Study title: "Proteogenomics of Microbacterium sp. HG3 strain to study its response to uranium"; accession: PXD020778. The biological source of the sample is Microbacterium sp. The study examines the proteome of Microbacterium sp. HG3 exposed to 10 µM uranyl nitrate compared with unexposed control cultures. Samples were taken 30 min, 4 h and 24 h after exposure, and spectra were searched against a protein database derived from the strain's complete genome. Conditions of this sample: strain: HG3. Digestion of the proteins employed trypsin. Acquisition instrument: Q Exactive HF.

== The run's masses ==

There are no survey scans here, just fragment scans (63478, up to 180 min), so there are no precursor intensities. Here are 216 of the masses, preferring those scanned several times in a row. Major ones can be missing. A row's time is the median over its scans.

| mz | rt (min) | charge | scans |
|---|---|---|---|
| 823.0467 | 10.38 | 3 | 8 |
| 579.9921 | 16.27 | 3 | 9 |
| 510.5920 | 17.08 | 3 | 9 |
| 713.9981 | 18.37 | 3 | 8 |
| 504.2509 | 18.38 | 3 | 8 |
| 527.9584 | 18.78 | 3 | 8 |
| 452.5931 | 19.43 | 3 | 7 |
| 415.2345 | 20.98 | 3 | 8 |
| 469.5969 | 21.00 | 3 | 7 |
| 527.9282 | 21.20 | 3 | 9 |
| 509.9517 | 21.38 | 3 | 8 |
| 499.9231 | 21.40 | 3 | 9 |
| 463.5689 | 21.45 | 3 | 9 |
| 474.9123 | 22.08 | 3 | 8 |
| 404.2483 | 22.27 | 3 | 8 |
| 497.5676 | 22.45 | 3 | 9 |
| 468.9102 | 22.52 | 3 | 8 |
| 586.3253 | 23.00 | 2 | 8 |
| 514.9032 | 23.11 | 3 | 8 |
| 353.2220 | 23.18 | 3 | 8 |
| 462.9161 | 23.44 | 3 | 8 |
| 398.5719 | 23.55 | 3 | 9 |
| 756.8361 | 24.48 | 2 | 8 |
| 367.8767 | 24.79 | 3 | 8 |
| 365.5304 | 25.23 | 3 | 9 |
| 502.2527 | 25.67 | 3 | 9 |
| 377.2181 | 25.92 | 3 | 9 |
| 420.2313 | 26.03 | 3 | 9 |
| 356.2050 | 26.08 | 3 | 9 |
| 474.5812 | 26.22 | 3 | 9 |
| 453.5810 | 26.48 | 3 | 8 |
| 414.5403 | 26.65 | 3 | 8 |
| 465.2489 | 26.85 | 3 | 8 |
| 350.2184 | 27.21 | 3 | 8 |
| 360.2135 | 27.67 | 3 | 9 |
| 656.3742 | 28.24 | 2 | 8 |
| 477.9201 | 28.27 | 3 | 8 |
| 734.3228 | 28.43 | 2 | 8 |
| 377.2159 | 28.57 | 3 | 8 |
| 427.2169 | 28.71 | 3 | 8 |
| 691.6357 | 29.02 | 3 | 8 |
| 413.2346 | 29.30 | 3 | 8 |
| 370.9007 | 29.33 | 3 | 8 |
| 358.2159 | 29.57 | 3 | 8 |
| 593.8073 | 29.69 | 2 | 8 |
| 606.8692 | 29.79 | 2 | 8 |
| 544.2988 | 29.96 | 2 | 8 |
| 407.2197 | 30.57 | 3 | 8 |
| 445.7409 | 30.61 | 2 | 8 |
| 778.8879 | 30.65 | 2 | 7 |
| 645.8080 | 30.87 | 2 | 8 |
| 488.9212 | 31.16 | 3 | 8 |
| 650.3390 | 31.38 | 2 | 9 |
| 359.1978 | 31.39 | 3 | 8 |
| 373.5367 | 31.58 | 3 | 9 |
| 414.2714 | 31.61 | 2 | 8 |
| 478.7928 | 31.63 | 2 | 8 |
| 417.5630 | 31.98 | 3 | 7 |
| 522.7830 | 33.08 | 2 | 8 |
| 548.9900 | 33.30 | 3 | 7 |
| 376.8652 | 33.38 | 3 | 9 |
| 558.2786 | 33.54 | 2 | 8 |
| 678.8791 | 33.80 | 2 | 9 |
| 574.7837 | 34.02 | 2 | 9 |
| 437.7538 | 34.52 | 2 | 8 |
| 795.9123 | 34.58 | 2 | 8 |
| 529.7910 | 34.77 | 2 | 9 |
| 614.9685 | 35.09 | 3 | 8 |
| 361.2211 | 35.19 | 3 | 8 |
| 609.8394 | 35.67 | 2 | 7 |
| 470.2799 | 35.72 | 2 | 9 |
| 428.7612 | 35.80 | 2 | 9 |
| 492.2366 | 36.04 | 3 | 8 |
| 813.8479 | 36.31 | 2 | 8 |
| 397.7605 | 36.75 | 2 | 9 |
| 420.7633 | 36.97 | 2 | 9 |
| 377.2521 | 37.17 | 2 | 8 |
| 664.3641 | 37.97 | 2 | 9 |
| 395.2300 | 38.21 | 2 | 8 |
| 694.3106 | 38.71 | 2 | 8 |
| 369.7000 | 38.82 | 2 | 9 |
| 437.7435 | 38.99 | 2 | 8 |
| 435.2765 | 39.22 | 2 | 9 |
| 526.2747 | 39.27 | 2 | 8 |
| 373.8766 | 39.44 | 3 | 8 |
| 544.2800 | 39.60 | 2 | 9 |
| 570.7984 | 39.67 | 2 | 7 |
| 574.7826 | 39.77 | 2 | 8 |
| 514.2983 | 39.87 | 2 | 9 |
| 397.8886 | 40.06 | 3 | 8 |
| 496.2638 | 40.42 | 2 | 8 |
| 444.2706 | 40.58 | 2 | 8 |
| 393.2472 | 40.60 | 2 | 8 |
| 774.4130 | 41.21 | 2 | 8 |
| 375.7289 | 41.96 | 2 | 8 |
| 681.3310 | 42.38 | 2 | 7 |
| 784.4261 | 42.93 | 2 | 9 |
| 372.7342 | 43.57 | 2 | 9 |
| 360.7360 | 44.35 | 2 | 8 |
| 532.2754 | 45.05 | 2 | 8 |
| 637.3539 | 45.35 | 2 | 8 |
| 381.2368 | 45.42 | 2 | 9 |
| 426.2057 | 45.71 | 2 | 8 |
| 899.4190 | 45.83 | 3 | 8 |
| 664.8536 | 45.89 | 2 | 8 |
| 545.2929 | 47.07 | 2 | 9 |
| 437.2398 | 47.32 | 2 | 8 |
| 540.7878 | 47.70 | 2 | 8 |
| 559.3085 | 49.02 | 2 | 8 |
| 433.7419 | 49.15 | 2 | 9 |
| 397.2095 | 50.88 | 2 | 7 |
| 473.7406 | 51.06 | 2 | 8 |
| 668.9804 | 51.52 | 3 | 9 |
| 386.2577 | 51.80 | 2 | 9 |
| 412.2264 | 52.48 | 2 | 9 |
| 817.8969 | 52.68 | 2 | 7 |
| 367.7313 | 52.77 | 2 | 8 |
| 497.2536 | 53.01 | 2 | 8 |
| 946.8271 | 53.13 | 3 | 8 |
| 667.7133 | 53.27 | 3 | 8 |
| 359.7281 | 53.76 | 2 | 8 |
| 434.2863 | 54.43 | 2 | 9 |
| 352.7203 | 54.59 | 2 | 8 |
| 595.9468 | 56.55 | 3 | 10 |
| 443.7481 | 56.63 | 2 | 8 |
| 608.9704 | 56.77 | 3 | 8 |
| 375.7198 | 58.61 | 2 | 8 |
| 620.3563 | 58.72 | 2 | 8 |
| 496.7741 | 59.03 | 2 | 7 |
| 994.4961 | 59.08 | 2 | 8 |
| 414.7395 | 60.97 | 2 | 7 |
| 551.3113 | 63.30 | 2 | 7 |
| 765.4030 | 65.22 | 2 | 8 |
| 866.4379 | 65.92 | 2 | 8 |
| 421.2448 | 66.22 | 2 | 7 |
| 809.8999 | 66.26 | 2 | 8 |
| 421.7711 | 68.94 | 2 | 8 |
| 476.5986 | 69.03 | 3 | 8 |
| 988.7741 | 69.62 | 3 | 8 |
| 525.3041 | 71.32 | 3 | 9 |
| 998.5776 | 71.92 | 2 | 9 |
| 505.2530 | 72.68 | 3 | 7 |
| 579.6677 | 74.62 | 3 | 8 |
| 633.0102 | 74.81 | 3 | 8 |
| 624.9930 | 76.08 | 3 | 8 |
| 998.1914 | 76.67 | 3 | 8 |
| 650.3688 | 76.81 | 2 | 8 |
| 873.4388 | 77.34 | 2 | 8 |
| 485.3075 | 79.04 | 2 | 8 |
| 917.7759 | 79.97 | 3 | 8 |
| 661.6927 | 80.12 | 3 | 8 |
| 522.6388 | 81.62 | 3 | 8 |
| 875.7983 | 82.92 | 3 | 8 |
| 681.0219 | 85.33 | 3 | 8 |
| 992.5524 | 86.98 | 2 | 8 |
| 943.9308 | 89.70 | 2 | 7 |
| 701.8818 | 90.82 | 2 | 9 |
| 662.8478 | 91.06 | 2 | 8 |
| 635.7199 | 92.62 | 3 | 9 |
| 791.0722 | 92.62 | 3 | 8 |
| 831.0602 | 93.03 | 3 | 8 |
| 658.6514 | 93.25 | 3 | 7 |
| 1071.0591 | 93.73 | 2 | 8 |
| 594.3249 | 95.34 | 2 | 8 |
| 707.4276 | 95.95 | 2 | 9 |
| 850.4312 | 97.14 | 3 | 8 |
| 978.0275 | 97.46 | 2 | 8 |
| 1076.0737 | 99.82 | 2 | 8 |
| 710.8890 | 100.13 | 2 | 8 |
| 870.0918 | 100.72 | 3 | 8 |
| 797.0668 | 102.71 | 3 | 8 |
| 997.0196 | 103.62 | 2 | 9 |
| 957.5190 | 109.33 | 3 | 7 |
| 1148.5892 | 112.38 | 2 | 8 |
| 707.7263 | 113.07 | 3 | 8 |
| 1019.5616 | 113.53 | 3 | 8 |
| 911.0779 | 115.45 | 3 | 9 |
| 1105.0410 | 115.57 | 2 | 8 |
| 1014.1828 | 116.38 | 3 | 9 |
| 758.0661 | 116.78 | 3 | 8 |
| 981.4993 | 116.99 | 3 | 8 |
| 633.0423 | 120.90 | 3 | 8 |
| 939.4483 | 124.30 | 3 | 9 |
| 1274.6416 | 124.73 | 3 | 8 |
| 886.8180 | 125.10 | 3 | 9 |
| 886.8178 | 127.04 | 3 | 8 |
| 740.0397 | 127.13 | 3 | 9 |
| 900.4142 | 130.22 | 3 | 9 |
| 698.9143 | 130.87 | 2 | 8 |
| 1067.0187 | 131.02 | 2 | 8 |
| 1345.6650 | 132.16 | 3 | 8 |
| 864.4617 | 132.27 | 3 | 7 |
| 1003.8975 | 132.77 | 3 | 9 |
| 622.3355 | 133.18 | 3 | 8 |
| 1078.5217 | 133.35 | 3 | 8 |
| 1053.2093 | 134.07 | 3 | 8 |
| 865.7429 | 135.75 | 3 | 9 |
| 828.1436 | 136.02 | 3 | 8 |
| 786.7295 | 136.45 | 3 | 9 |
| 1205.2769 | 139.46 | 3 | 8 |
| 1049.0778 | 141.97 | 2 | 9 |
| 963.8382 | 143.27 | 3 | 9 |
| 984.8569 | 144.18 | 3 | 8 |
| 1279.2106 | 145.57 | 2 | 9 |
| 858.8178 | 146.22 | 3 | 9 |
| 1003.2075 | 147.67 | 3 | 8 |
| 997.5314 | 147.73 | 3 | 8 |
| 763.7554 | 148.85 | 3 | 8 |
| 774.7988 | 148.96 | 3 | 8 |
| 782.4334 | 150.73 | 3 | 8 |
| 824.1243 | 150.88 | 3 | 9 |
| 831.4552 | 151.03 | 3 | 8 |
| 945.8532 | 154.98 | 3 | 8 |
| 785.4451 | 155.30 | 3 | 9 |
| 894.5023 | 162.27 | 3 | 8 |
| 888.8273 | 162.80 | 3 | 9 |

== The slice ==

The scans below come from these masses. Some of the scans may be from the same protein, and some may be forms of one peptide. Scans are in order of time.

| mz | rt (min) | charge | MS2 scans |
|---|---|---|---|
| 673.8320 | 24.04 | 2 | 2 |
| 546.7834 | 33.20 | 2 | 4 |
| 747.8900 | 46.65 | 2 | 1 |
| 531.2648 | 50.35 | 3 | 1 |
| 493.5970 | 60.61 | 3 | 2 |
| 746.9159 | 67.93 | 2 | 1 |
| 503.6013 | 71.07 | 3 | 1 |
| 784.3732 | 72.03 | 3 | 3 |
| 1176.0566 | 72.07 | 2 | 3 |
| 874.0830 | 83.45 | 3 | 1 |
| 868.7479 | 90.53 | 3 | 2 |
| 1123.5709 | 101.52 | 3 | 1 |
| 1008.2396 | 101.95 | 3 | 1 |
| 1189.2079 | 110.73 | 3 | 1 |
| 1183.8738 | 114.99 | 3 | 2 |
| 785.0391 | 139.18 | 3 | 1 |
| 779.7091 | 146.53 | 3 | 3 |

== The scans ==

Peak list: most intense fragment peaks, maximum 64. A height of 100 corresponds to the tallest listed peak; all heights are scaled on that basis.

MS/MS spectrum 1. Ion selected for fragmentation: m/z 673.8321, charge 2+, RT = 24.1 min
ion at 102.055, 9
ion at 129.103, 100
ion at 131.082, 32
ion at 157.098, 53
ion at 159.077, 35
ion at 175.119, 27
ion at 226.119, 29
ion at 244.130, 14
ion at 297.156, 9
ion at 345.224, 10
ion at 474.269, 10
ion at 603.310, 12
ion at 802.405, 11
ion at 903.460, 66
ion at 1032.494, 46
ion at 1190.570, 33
Peak identities: E immonium 102.055, a2+ 129.103, internal-SA-CO 131.082, b2+ 157.098, internal-SA 159.077, y1+ 175.119, b3-H2O+ 226.119, b3+ 244.130, b4-H2O+ 297.156, y3+ 345.224, y4+ 474.269, y5+ 603.310, y7+ 802.405, y8+ 903.460, y9+ 1032.494, y11+ 1190.570
Potential peptides:
1. GVSAETQAEEGIR, confident

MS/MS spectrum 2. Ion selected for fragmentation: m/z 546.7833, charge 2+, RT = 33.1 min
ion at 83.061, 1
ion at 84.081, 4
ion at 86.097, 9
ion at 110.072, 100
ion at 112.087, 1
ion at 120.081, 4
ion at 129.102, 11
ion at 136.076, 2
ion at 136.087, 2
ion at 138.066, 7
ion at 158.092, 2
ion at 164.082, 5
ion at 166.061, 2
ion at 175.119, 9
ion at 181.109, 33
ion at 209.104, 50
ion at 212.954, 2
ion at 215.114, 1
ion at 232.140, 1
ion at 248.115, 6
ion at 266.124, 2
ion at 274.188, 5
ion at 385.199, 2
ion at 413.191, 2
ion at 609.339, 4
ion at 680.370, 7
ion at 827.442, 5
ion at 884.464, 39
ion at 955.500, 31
Peak identities: L/I immonium 86.097, H immonium 110.072, R-NH3 immonium 112.087, F immonium 120.081, Y immonium 136.076, y1-NH3+ 158.092, y1+ 175.119, a2+ 181.109, b2+ 209.104, y2-NH3+ 215.114, y2+ 232.140, b3-H2O+ 248.115, b3+ 266.124, a4+ 385.199, b4+ 413.191, y5+ 609.339, y6+ 680.370, y7+ 827.442, y8+ 884.464, y9+ 955.500
Potential peptides:
1. HAGFAYTLGR, confident
From: 1-acyl-sn-glycerol-3-phosphate acyltransferase (NMQ05_10675, A0ACD4B290, Microbacterium maritypicum)

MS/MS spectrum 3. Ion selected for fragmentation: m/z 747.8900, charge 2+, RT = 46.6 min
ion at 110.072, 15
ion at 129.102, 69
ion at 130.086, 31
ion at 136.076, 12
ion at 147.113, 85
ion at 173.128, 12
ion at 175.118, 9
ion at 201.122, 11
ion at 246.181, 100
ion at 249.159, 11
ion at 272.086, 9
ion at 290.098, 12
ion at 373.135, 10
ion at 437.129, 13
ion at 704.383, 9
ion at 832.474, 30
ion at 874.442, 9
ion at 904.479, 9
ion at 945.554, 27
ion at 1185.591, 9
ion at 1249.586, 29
Peak identities: y1-H2O+ 129.102, y1-NH3+ 130.086, y1+ 147.113, y2+ 246.181, b3-H2O+ 272.086, b3+ 290.098, b4-CH4SO+ 373.135, b4+ 437.129, y6+ 704.383, y7+ 832.474, b8+ 904.479, y8+ 945.554, b11-CH4SO+ 1185.591, b11+ 1249.586
Potential peptides:
1. SSDM(+15.99)ILKLETDVK, confident
From: Extracellular solute-binding protein (PWF71_02390, A0AAJ5VC53, Microbacterium maritypicum)

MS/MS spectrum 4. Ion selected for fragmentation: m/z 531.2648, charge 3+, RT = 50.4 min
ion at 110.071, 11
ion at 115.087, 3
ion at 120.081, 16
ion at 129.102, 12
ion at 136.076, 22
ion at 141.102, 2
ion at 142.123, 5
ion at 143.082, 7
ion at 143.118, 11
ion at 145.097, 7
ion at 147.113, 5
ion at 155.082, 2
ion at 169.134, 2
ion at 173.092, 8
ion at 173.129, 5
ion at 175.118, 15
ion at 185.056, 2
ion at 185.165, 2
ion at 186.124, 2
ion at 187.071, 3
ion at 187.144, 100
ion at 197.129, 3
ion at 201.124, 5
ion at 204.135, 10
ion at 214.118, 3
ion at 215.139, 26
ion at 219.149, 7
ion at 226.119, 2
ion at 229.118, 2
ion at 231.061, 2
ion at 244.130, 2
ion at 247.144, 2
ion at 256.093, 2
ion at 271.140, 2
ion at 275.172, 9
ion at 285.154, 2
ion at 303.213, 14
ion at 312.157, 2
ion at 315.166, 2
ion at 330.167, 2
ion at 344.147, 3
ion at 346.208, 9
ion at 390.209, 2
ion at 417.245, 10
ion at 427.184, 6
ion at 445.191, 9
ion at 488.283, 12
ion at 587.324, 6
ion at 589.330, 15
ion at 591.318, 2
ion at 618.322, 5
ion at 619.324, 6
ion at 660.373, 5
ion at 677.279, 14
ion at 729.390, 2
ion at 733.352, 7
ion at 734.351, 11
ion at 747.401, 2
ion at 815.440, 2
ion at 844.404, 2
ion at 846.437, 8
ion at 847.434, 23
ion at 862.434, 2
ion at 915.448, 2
Peak identities: internal-AA-CO 115.087, y1-H2O+ 129.102, internal-AA 143.082, internal-TA-CO 145.097, y1+ 147.113, internal-TA-H2O 155.082, internal-TA 173.092, y2-H2O+ 186.124, internal-AD 187.071, a2+ 187.144, b2-H2O+ 197.129, internal-LD-CO 201.124, y2+ 204.135, internal-AAA 214.118, b2+ 215.139, internal-ATA-H2O 226.119, internal-LD 229.118, internal-DD 231.061, internal-ATA 244.130, internal-AAAG 271.140, y3+ 275.172, internal-AAAA 285.154, b3-H2O+ 312.157, internal-ATAA 315.166, b3+ 330.167, internal-LDD 344.147, y4+ 346.208, y5+ 417.245, b4-H2O+ 427.184, b4+ 445.191, y6+ 488.283, y7+ 589.330, y8+ 660.373, y9-H2O+ 729.390, y9+ 747.401, y10+ 862.434, y11-H2O+ 915.448
Potential peptides:
1. TLDDLTADSATAAAAGK, confident
From: Extracellular solute-binding protein (PWF71_02390, A0AAJ5VC53, Microbacterium maritypicum)
Probably mixed in: TLLDIDNTR, 2+, precursor 530.78. Ions: y1+ 175.118, y3+ 390.209, y5+ 618.322, y6+ 733.352, y7+ 846.437

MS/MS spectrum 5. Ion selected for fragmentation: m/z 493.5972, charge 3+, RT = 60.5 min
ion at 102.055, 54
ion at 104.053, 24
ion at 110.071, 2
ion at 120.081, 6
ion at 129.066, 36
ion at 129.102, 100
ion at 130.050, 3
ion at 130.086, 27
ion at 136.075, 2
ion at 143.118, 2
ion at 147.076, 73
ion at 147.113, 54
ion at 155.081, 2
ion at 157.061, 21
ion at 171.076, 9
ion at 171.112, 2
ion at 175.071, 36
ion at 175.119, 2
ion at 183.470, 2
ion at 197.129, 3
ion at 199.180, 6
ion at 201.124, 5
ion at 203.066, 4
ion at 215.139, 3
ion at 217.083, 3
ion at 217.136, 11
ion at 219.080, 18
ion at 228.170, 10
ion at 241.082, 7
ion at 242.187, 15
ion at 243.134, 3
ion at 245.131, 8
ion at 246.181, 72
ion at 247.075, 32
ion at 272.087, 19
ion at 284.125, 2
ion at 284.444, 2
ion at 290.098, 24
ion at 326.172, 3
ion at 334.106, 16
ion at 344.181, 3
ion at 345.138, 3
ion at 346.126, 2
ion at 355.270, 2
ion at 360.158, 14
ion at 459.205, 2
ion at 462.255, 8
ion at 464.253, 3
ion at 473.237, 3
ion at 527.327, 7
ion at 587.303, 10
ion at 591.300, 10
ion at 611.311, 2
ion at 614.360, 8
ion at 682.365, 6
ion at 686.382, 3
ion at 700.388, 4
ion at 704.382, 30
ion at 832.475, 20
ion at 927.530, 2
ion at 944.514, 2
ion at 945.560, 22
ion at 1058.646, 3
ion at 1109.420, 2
Relative to scan 3, this peptide measures about 16.00 Da lighter. Shared peaks include that scan's b3+, y1+, y2+, y6+, y7+ and y8+.
Peak identities: E immonium 102.055, M immonium 104.053, y1-H2O+ 129.102, y1-NH3+ 130.086, a2+ 147.076, y1+ 147.113, b2-H2O+ 157.061, b2+ 175.071, internal-SD 203.066, internal-LE-CO 215.139, internal-TD 217.083, internal-MI-CO 217.136, internal-DM-CO 219.080, y2-H2O+ 228.170, internal-LK 242.187, internal-LE 243.134, internal-MI 245.131, y2+ 246.181, internal-DM 247.075, b3-H2O+ 272.087, b3+ 290.098, internal-SDM 334.106, y3-NH3+ 344.181, internal-ETD 346.126, internal-ILK 355.270, internal-DMI 360.158, internal-LETD 459.205, y4+ 462.255, y5+ 591.300, y6+ 704.382, y7+ 832.475, y8+ 945.560, y9+ 1058.646
Potential peptides:
1. SSDMILKLETDVK, confident
From: Extracellular solute-binding protein (PWF71_02390, A0AAJ5VC53, Microbacterium maritypicum)

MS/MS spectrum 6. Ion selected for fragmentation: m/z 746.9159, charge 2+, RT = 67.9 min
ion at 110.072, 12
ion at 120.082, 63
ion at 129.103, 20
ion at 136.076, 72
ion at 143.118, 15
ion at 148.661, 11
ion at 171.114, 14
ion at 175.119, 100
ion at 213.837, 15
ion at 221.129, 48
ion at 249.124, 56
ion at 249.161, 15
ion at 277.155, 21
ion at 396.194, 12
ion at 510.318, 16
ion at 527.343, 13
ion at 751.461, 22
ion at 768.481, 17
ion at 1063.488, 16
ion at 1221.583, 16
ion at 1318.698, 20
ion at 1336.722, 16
Peak identities: F immonium 120.082, internal-IG-CO 143.118, internal-IG 171.114, y1+ 175.119, a2+ 221.129, b2+ 249.124, b3+ 396.194, y4-NH3+ 510.318, y4+ 527.343, y7-NH3+ 751.461, y7+ 768.481, b12+ 1318.698
Potential peptides:
1. TFFESIGAIPVRR, fairly confident
From: 1-acyl-sn-glycerol-3-phosphate acyltransferase (NMQ05_10675, A0ACD4B290, Microbacterium maritypicum)

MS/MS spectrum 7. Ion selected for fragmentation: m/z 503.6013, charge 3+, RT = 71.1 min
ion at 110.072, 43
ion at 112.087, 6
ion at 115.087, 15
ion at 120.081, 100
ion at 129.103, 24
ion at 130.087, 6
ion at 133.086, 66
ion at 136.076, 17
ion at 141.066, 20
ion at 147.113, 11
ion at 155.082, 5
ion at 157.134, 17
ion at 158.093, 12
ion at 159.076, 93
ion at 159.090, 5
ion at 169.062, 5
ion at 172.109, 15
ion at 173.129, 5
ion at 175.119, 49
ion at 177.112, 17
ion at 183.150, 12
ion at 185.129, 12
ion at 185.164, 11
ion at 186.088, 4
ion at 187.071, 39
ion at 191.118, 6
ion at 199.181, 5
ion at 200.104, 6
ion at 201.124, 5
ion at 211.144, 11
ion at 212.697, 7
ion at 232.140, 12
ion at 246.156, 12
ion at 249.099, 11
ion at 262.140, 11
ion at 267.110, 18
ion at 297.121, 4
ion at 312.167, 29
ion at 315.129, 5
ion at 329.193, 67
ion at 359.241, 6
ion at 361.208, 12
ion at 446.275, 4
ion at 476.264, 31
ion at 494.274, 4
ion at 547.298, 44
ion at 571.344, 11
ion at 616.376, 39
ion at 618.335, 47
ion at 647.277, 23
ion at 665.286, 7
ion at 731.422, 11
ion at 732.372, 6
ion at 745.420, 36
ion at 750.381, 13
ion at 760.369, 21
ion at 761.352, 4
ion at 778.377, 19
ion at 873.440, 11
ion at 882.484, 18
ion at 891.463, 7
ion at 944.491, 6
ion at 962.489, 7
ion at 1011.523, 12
Peak identities: R-NH3 immonium 112.087, F immonium 120.081, Y immonium 136.076, internal-PG 155.082, internal-LA-CO 157.134, y1-NH3+ 158.093, y1+ 175.119, internal-LA 185.129, y2+ 232.140, y3-NH3+ 312.167, y3+ 329.193, y4+ 476.264, y5+ 547.298, y6+ 618.335, b5-H2O+ 647.277, b5+ 665.286, y7+ 731.422, a6+ 750.381, b6-H2O+ 760.369, b6-NH3+ 761.352, b6+ 778.377, b7-H2O+ 873.440, b7+ 891.463, b8-H2O+ 944.491, b8+ 962.489
Potential peptides:
1. ESYRELLAAFPGR, confident
Probably mixed in: DAQALEHELGSLAR, 3+, precursor 503.93. Ions: b2+ 187.071, y2+ 246.156, b3+ 315.129, y3+ 359.241, y4+ 446.275, y6+ 616.376, y7+ 745.420, y8+ 882.484, y9+ 1011.523

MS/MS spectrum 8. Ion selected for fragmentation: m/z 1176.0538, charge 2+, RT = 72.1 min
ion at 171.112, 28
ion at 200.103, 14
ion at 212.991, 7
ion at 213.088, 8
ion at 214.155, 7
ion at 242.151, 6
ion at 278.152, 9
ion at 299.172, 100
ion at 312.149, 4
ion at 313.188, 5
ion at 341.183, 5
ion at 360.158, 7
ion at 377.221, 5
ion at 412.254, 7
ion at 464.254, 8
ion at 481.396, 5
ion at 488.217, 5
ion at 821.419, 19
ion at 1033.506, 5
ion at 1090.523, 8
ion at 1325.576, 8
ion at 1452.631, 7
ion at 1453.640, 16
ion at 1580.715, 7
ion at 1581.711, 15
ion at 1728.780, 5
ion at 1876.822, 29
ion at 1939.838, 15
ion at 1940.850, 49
Peak identities: b2+ 171.112, internal-AQ 200.103, internal-PD 213.088, internal-QL-CO 214.155, internal-QL 242.151, y2+ 278.152, b3+ 299.172, internal-AQL 313.188, internal-PDF 360.158, y3+ 377.221, b4+ 412.254, y4+ 464.254, internal-PDFGA 488.217, y9+ 821.419, y11+ 1033.506, y12+ 1090.523, y16+ 1452.631, y18+ 1580.715, y21+ 1939.838
Potential peptides:
1. VAQLPDFGAGAM(+15.99)SGPDGGSGVSVMK, fairly confident
From: Extracellular solute-binding protein (PWF71_02390, A0AAJ5VC53, Microbacterium maritypicum)

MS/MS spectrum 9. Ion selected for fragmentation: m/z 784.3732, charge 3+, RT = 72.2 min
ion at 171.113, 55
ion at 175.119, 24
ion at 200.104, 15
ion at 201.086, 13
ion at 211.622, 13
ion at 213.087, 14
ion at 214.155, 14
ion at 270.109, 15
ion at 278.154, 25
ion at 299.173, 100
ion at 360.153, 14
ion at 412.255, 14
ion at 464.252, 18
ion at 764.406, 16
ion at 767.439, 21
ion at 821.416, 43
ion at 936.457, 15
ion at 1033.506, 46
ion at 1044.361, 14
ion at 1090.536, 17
Same neutral mass as scan 8, at another charge and at about the same time. Shared peaks include that scan's b2+, b3+, b4+, y2+, y4+, y9+, y11+ and y12+.
Peak identities: b2+ 171.113, internal-AQ 200.104, internal-PD 213.087, internal-GPD 270.109, y2+ 278.154, b3+ 299.173, b4+ 412.255, y4+ 464.252, y8+ 764.406, y9+ 821.416, y10+ 936.457, y11+ 1033.506, y12+ 1090.536
Potential peptides:
1. VAQLPDFGAGAM(+15.99)SGPDGGSGVSVMK, fairly confident
From: Extracellular solute-binding protein (PWF71_02390, A0AAJ5VC53, Microbacterium maritypicum)

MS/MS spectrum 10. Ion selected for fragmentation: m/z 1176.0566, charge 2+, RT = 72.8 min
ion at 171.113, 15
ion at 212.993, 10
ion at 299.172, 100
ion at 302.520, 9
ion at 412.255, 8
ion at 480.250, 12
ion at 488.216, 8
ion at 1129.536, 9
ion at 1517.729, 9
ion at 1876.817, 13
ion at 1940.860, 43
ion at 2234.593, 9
Same neutral mass as scan 9, in a different charge state. A modification may sit on another residue here, which would move the fragments between the two sites. Shared peaks include scan 9's b2+, b3+ and b4+.
Peak identities: b2+ 171.113, b3+ 299.172, b4+ 412.255, y4+ 480.250, internal-PDFGA 488.216, b22-H2O+ 1940.860
Potential peptides:
1. VAQLPDFGAGAMSGPDGGSGVSVM(+15.99)K, tentative
From: Extracellular solute-binding protein (PWF71_02390, A0AAJ5VC53, Microbacterium maritypicum), if the peptide is right

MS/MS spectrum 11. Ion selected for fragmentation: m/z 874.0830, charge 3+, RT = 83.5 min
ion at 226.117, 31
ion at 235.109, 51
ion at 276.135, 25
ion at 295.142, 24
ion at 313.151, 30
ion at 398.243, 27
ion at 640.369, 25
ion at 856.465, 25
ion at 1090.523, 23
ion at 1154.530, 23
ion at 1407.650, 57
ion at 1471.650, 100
Peak identities: b3+ 226.117, internal-FS 235.109, internal-FQ 276.135, b4-H2O+ 295.142, b4+ 313.151, b7+ 640.369, b9-H2O+ 856.465, y10-CH4SO+ 1090.523, y10+ 1154.530, y13-CH4SO+ 1407.650, y13+ 1471.650
Potential peptides:
1. PAGSLTLFSFQPGYSDSM(+15.99)KEAGWK, tentative

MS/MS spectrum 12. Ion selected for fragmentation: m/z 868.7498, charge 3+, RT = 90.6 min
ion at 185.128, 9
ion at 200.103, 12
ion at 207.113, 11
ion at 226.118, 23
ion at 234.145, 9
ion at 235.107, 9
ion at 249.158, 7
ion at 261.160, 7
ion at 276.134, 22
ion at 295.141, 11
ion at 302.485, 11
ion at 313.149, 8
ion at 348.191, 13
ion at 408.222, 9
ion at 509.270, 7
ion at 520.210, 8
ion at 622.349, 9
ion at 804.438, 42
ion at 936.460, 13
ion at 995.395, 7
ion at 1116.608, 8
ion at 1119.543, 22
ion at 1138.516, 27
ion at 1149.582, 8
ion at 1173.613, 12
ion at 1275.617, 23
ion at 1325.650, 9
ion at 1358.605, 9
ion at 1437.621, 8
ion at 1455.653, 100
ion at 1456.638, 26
Peak identities: internal-FS-CO 207.113, b3+ 226.118, internal-FS 235.107, internal-LF 261.160, internal-FQ 276.134, b4-H2O+ 295.141, b4+ 313.149, internal-LFS 348.191, b5-H2O+ 408.222, b6-H2O+ 509.270, b7-H2O+ 622.349, y8+ 936.460, y10+ 1138.516, b11+ 1149.582, y12+ 1358.605, y13-H2O+ 1437.621, y13+ 1455.653
Potential peptides:
1. PAGSLTLFSFQPGYSDSMKEAGWK, fairly confident

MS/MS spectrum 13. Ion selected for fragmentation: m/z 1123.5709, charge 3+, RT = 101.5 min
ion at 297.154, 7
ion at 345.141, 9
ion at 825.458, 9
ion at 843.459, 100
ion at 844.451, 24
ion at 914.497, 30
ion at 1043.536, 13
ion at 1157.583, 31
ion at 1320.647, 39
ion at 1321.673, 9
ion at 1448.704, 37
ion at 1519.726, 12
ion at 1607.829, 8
Peak identities: internal-PAQ 297.154, internal-TDQ 345.141, y8+ 843.459, y9+ 914.497, y10+ 1043.536, y11+ 1157.583, y12+ 1320.647, y14+ 1448.704, b16+ 1607.829
Potential peptides:
1. LATDQIMAAIHGLSGQELAGAYNEAPAQGTIEK, fairly confident
From: 1-acyl-sn-glycerol-3-phosphate acyltransferase (NMQ05_10675, A0ACD4B290, Microbacterium maritypicum)

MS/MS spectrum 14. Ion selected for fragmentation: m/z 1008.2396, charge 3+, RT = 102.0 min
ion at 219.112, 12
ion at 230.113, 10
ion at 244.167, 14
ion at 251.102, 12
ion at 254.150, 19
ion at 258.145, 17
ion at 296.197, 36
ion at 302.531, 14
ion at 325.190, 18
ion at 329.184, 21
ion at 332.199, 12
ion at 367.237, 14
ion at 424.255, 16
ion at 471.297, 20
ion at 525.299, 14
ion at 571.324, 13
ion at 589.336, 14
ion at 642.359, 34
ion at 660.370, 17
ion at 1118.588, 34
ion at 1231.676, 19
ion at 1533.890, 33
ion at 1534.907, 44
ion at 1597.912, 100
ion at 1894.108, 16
Peak identities: internal-AF 219.112, internal-QT 230.113, internal-PVG 254.150, b3+ 258.145, internal-PVV 296.197, internal-GAPV 325.190, b4+ 329.184, internal-AFL 332.199, internal-APVV 367.237, y5+ 471.297, b6-H2O+ 571.324, b6+ 589.336, b7-H2O+ 642.359, b7+ 660.370, y11+ 1118.588, y12+ 1231.676, y16+ 1597.912
Potential peptides:
1. TGVAFLALQTGAPVVPVGLIGTDKVM(+15.99)PVGAK, fairly confident
From: 1-acyl-sn-glycerol-3-phosphate acyltransferase (NMQ05_10675, A0ACD4B290, Microbacterium maritypicum)

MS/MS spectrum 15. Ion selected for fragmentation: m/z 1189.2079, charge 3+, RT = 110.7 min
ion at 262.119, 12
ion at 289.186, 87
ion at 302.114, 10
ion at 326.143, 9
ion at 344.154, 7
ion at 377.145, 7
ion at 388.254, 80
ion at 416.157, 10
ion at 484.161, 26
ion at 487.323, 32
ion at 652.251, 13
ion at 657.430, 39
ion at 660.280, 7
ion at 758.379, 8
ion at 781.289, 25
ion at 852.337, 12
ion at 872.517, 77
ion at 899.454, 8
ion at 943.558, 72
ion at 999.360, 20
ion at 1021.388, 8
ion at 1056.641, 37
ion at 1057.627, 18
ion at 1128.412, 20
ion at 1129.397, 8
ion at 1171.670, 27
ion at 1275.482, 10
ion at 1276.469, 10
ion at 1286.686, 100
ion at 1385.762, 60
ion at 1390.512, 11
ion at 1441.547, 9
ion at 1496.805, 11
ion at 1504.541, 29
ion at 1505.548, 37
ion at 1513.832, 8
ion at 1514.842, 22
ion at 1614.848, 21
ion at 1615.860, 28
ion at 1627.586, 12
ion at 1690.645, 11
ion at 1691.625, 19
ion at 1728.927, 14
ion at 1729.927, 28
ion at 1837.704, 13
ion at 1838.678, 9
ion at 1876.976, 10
Peak identities: internal-FN 262.119, y3+ 289.186, internal-DW 302.114, internal-NTQ 344.154, internal-FND 377.145, y4+ 388.254, internal-NDW 416.157, b4+ 484.161, y5+ 487.323, b6+ 652.251, y7+ 657.430, b7+ 781.289, b8+ 852.337, y9+ 872.517, y10+ 943.558, b9+ 999.360, y11+ 1056.641, b10+ 1128.412, y12+ 1171.670, b11+ 1275.482, y13+ 1286.686, y14+ 1385.762, y15-NH3+ 1496.805, b13+ 1504.541, b13+ 13C 1505.548, y15+ 1513.832, y16+ 1614.848, y16+ 13C 1615.860, b14+ 1690.645, y17+ 1728.927, y17+ 13C 1729.927, b15+ 1837.704
Potential peptides:
1. GC(+57.02)EHPAEAM(+15.99)EFNDWFNTQVDDLASQGLVVAAK, confident
From: Extracellular solute-binding protein (PWF71_02390, A0AAJ5VC53, Microbacterium maritypicum)

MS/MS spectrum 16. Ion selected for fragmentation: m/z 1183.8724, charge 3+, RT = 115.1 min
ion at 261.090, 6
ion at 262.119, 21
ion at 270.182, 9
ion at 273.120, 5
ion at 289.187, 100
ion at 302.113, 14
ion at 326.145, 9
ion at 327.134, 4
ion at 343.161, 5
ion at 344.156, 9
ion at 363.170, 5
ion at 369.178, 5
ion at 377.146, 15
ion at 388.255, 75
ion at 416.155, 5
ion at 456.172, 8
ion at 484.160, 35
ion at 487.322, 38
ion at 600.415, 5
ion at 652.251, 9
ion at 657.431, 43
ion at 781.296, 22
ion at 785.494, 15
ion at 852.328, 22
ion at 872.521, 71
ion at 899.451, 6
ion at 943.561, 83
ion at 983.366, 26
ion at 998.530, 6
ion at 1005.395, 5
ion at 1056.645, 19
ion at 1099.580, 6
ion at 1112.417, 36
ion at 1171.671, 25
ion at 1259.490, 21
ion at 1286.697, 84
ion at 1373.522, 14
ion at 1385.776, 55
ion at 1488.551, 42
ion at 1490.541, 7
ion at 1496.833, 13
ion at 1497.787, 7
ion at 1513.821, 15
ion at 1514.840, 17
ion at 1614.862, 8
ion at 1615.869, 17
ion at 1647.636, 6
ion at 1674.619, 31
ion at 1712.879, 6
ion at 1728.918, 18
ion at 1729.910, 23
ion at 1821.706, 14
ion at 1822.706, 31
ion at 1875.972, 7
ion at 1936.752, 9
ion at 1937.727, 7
Against scan 15, the neutral mass is about 16.01 Da lighter. Shared peaks include scan 15's y10+, y11+, y12+, y13+, y14+, y15+, y16+ and y17+. Shifted by that mass: that scan's b9+ to 983.366, b10+ to 1112.417, b11+ to 1259.490, b13+ to 1488.551, b14+ to 1674.619.
Peak identities: internal-ME 261.090, internal-FN 262.119, internal-GLV 270.182, internal-SQG 273.120, y3+ 289.187, internal-DW 302.113, internal-NTQ-H2O 326.145, internal-QVD 343.161, internal-NTQ 344.156, internal-FNT 363.170, internal-PAEA 369.178, internal-FND 377.146, y4+ 388.255, internal-NDW 416.155, b4+ 484.160, y5+ 487.322, y6+ 600.415, b6+ 652.251, y7+ 657.431, b7+ 781.296, y8+ 785.494, b8+ 852.328, y9+ 872.521, y10+ 943.561, b9+ 983.366, y11+ 1056.645, b10+ 1112.417, y12+ 1171.671, b11+ 1259.490, y13+ 1286.697, b12+ 1373.522, y14+ 1385.776, b13+ 1488.551, y15+ 1513.821, y16+ 1614.862, b14+ 1674.619, y17+ 1728.918, y17+ 13C 1729.910, b15+ 1821.706, b15+ 13C 1822.706, y18+ 1875.972
Potential peptides:
1. GC(+57.02)EHPAEAMEFNDWFNTQVDDLASQGLVVAAK, confident
From: Extracellular solute-binding protein (PWF71_02390, A0AAJ5VC53, Microbacterium maritypicum)

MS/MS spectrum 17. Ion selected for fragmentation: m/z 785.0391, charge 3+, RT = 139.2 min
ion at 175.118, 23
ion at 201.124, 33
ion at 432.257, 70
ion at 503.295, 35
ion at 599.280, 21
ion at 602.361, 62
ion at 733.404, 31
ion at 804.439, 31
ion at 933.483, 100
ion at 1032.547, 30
Peak identities: y1+ 175.118, a2+ 201.124, y4+ 432.257, y5+ 503.295, y6+ 602.361, y7+ 733.404, y8+ 804.439, y9+ 933.483, y10+ 1032.547
Potential peptides:
1. DIGM(+15.99)ETPFEGDLVEAMVASIGR, fairly confident

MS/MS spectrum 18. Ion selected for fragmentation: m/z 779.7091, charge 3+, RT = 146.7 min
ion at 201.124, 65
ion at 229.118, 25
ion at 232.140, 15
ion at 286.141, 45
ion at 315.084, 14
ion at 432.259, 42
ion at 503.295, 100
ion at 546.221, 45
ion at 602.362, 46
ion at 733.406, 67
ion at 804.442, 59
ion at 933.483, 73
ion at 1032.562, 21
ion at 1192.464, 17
Compared with scan 17, the neutral mass is about 15.99 Da lighter. The peaks in common include that scan's y4+, y5+, y6+, y7+, y8+, y9+ and y10+.
Peak identities: a2+ 201.124, b2+ 229.118, y2+ 232.140, b3+ 286.141, y4+ 432.259, y5+ 503.295, b5+ 546.221, y6+ 602.362, y7+ 733.406, y8+ 804.442, y9+ 933.483, y10+ 1032.562
Potential peptides:
1. DIGMETPFEGDLVEAMVASIGR, confident

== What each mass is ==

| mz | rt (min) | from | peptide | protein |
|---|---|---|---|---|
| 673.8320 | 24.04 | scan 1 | GVSAETQAEEGIR | - |
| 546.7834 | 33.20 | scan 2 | HAGFAYTLGR | 1-acyl-sn-glycerol-3-phosphate acyltransferase (A0ACD4B290) |
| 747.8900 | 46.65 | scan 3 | SSDM(+15.99)ILKLETDVK | Extracellular solute-binding protein (A0AAJ5VC53) |
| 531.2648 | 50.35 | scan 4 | TLDDLTADSATAAAAGK | Extracellular solute-binding protein (A0AAJ5VC53) |
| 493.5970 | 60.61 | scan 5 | SSDMILKLETDVK | Extracellular solute-binding protein (A0AAJ5VC53) |
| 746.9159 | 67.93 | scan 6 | TFFESIGAIPVRR | 1-acyl-sn-glycerol-3-phosphate acyltransferase (A0ACD4B290) |
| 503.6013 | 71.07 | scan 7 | ESYRELLAAFPGR | - |
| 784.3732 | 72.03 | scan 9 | VAQLPDFGAGAM(+15.99)SGPDGGSGVSVMK | Extracellular solute-binding protein (A0AAJ5VC53) |
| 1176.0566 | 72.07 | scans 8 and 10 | VAQLPDFGAGAM(+15.99)SGPDGGSGVSVMK | Extracellular solute-binding protein (A0AAJ5VC53) |
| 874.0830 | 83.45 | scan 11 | PAGSLTLFSFQPGYSDSM(+15.99)KEAGWK (uncertain) | - |
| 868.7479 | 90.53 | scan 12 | PAGSLTLFSFQPGYSDSMKEAGWK | - |
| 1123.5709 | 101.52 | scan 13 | LATDQIMAAIHGLSGQELAGAYNEAPAQGTIEK | 1-acyl-sn-glycerol-3-phosphate acyltransferase (A0ACD4B290) |
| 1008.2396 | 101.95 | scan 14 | TGVAFLALQTGAPVVPVGLIGTDKVM(+15.99)PVGAK | 1-acyl-sn-glycerol-3-phosphate acyltransferase (A0ACD4B290) |
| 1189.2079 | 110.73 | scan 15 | GC(+57.02)EHPAEAM(+15.99)EFNDWFNTQVDDLASQGLVVAAK | Extracellular solute-binding protein (A0AAJ5VC53) |
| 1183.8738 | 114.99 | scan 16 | GC(+57.02)EHPAEAMEFNDWFNTQVDDLASQGLVVAAK | Extracellular solute-binding protein (A0AAJ5VC53) |
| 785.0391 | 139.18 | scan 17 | DIGM(+15.99)ETPFEGDLVEAMVASIGR | - |
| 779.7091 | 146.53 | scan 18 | DIGMETPFEGDLVEAMVASIGR | - |

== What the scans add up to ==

- Scans 2, 6, 13 and 14: 4 peptides of 1-acyl-sn-glycerol-3-phosphate acyltransferase (NMQ05_10675, A0ACD4B290, Microbacterium maritypicum). These scans cover residues 27-36, 107-119, 161-191 and 223-255 of its 265 residues.
- Scans 3, 4, 5, 8, 9, 15 and 16: 4 peptides of Extracellular solute-binding protein (PWF71_02390, A0AAJ5VC53, Microbacterium maritypicum). These scans cover residues 84-96, 177-193 and 298-354 of its 437 residues. Scan 10 may belong here too.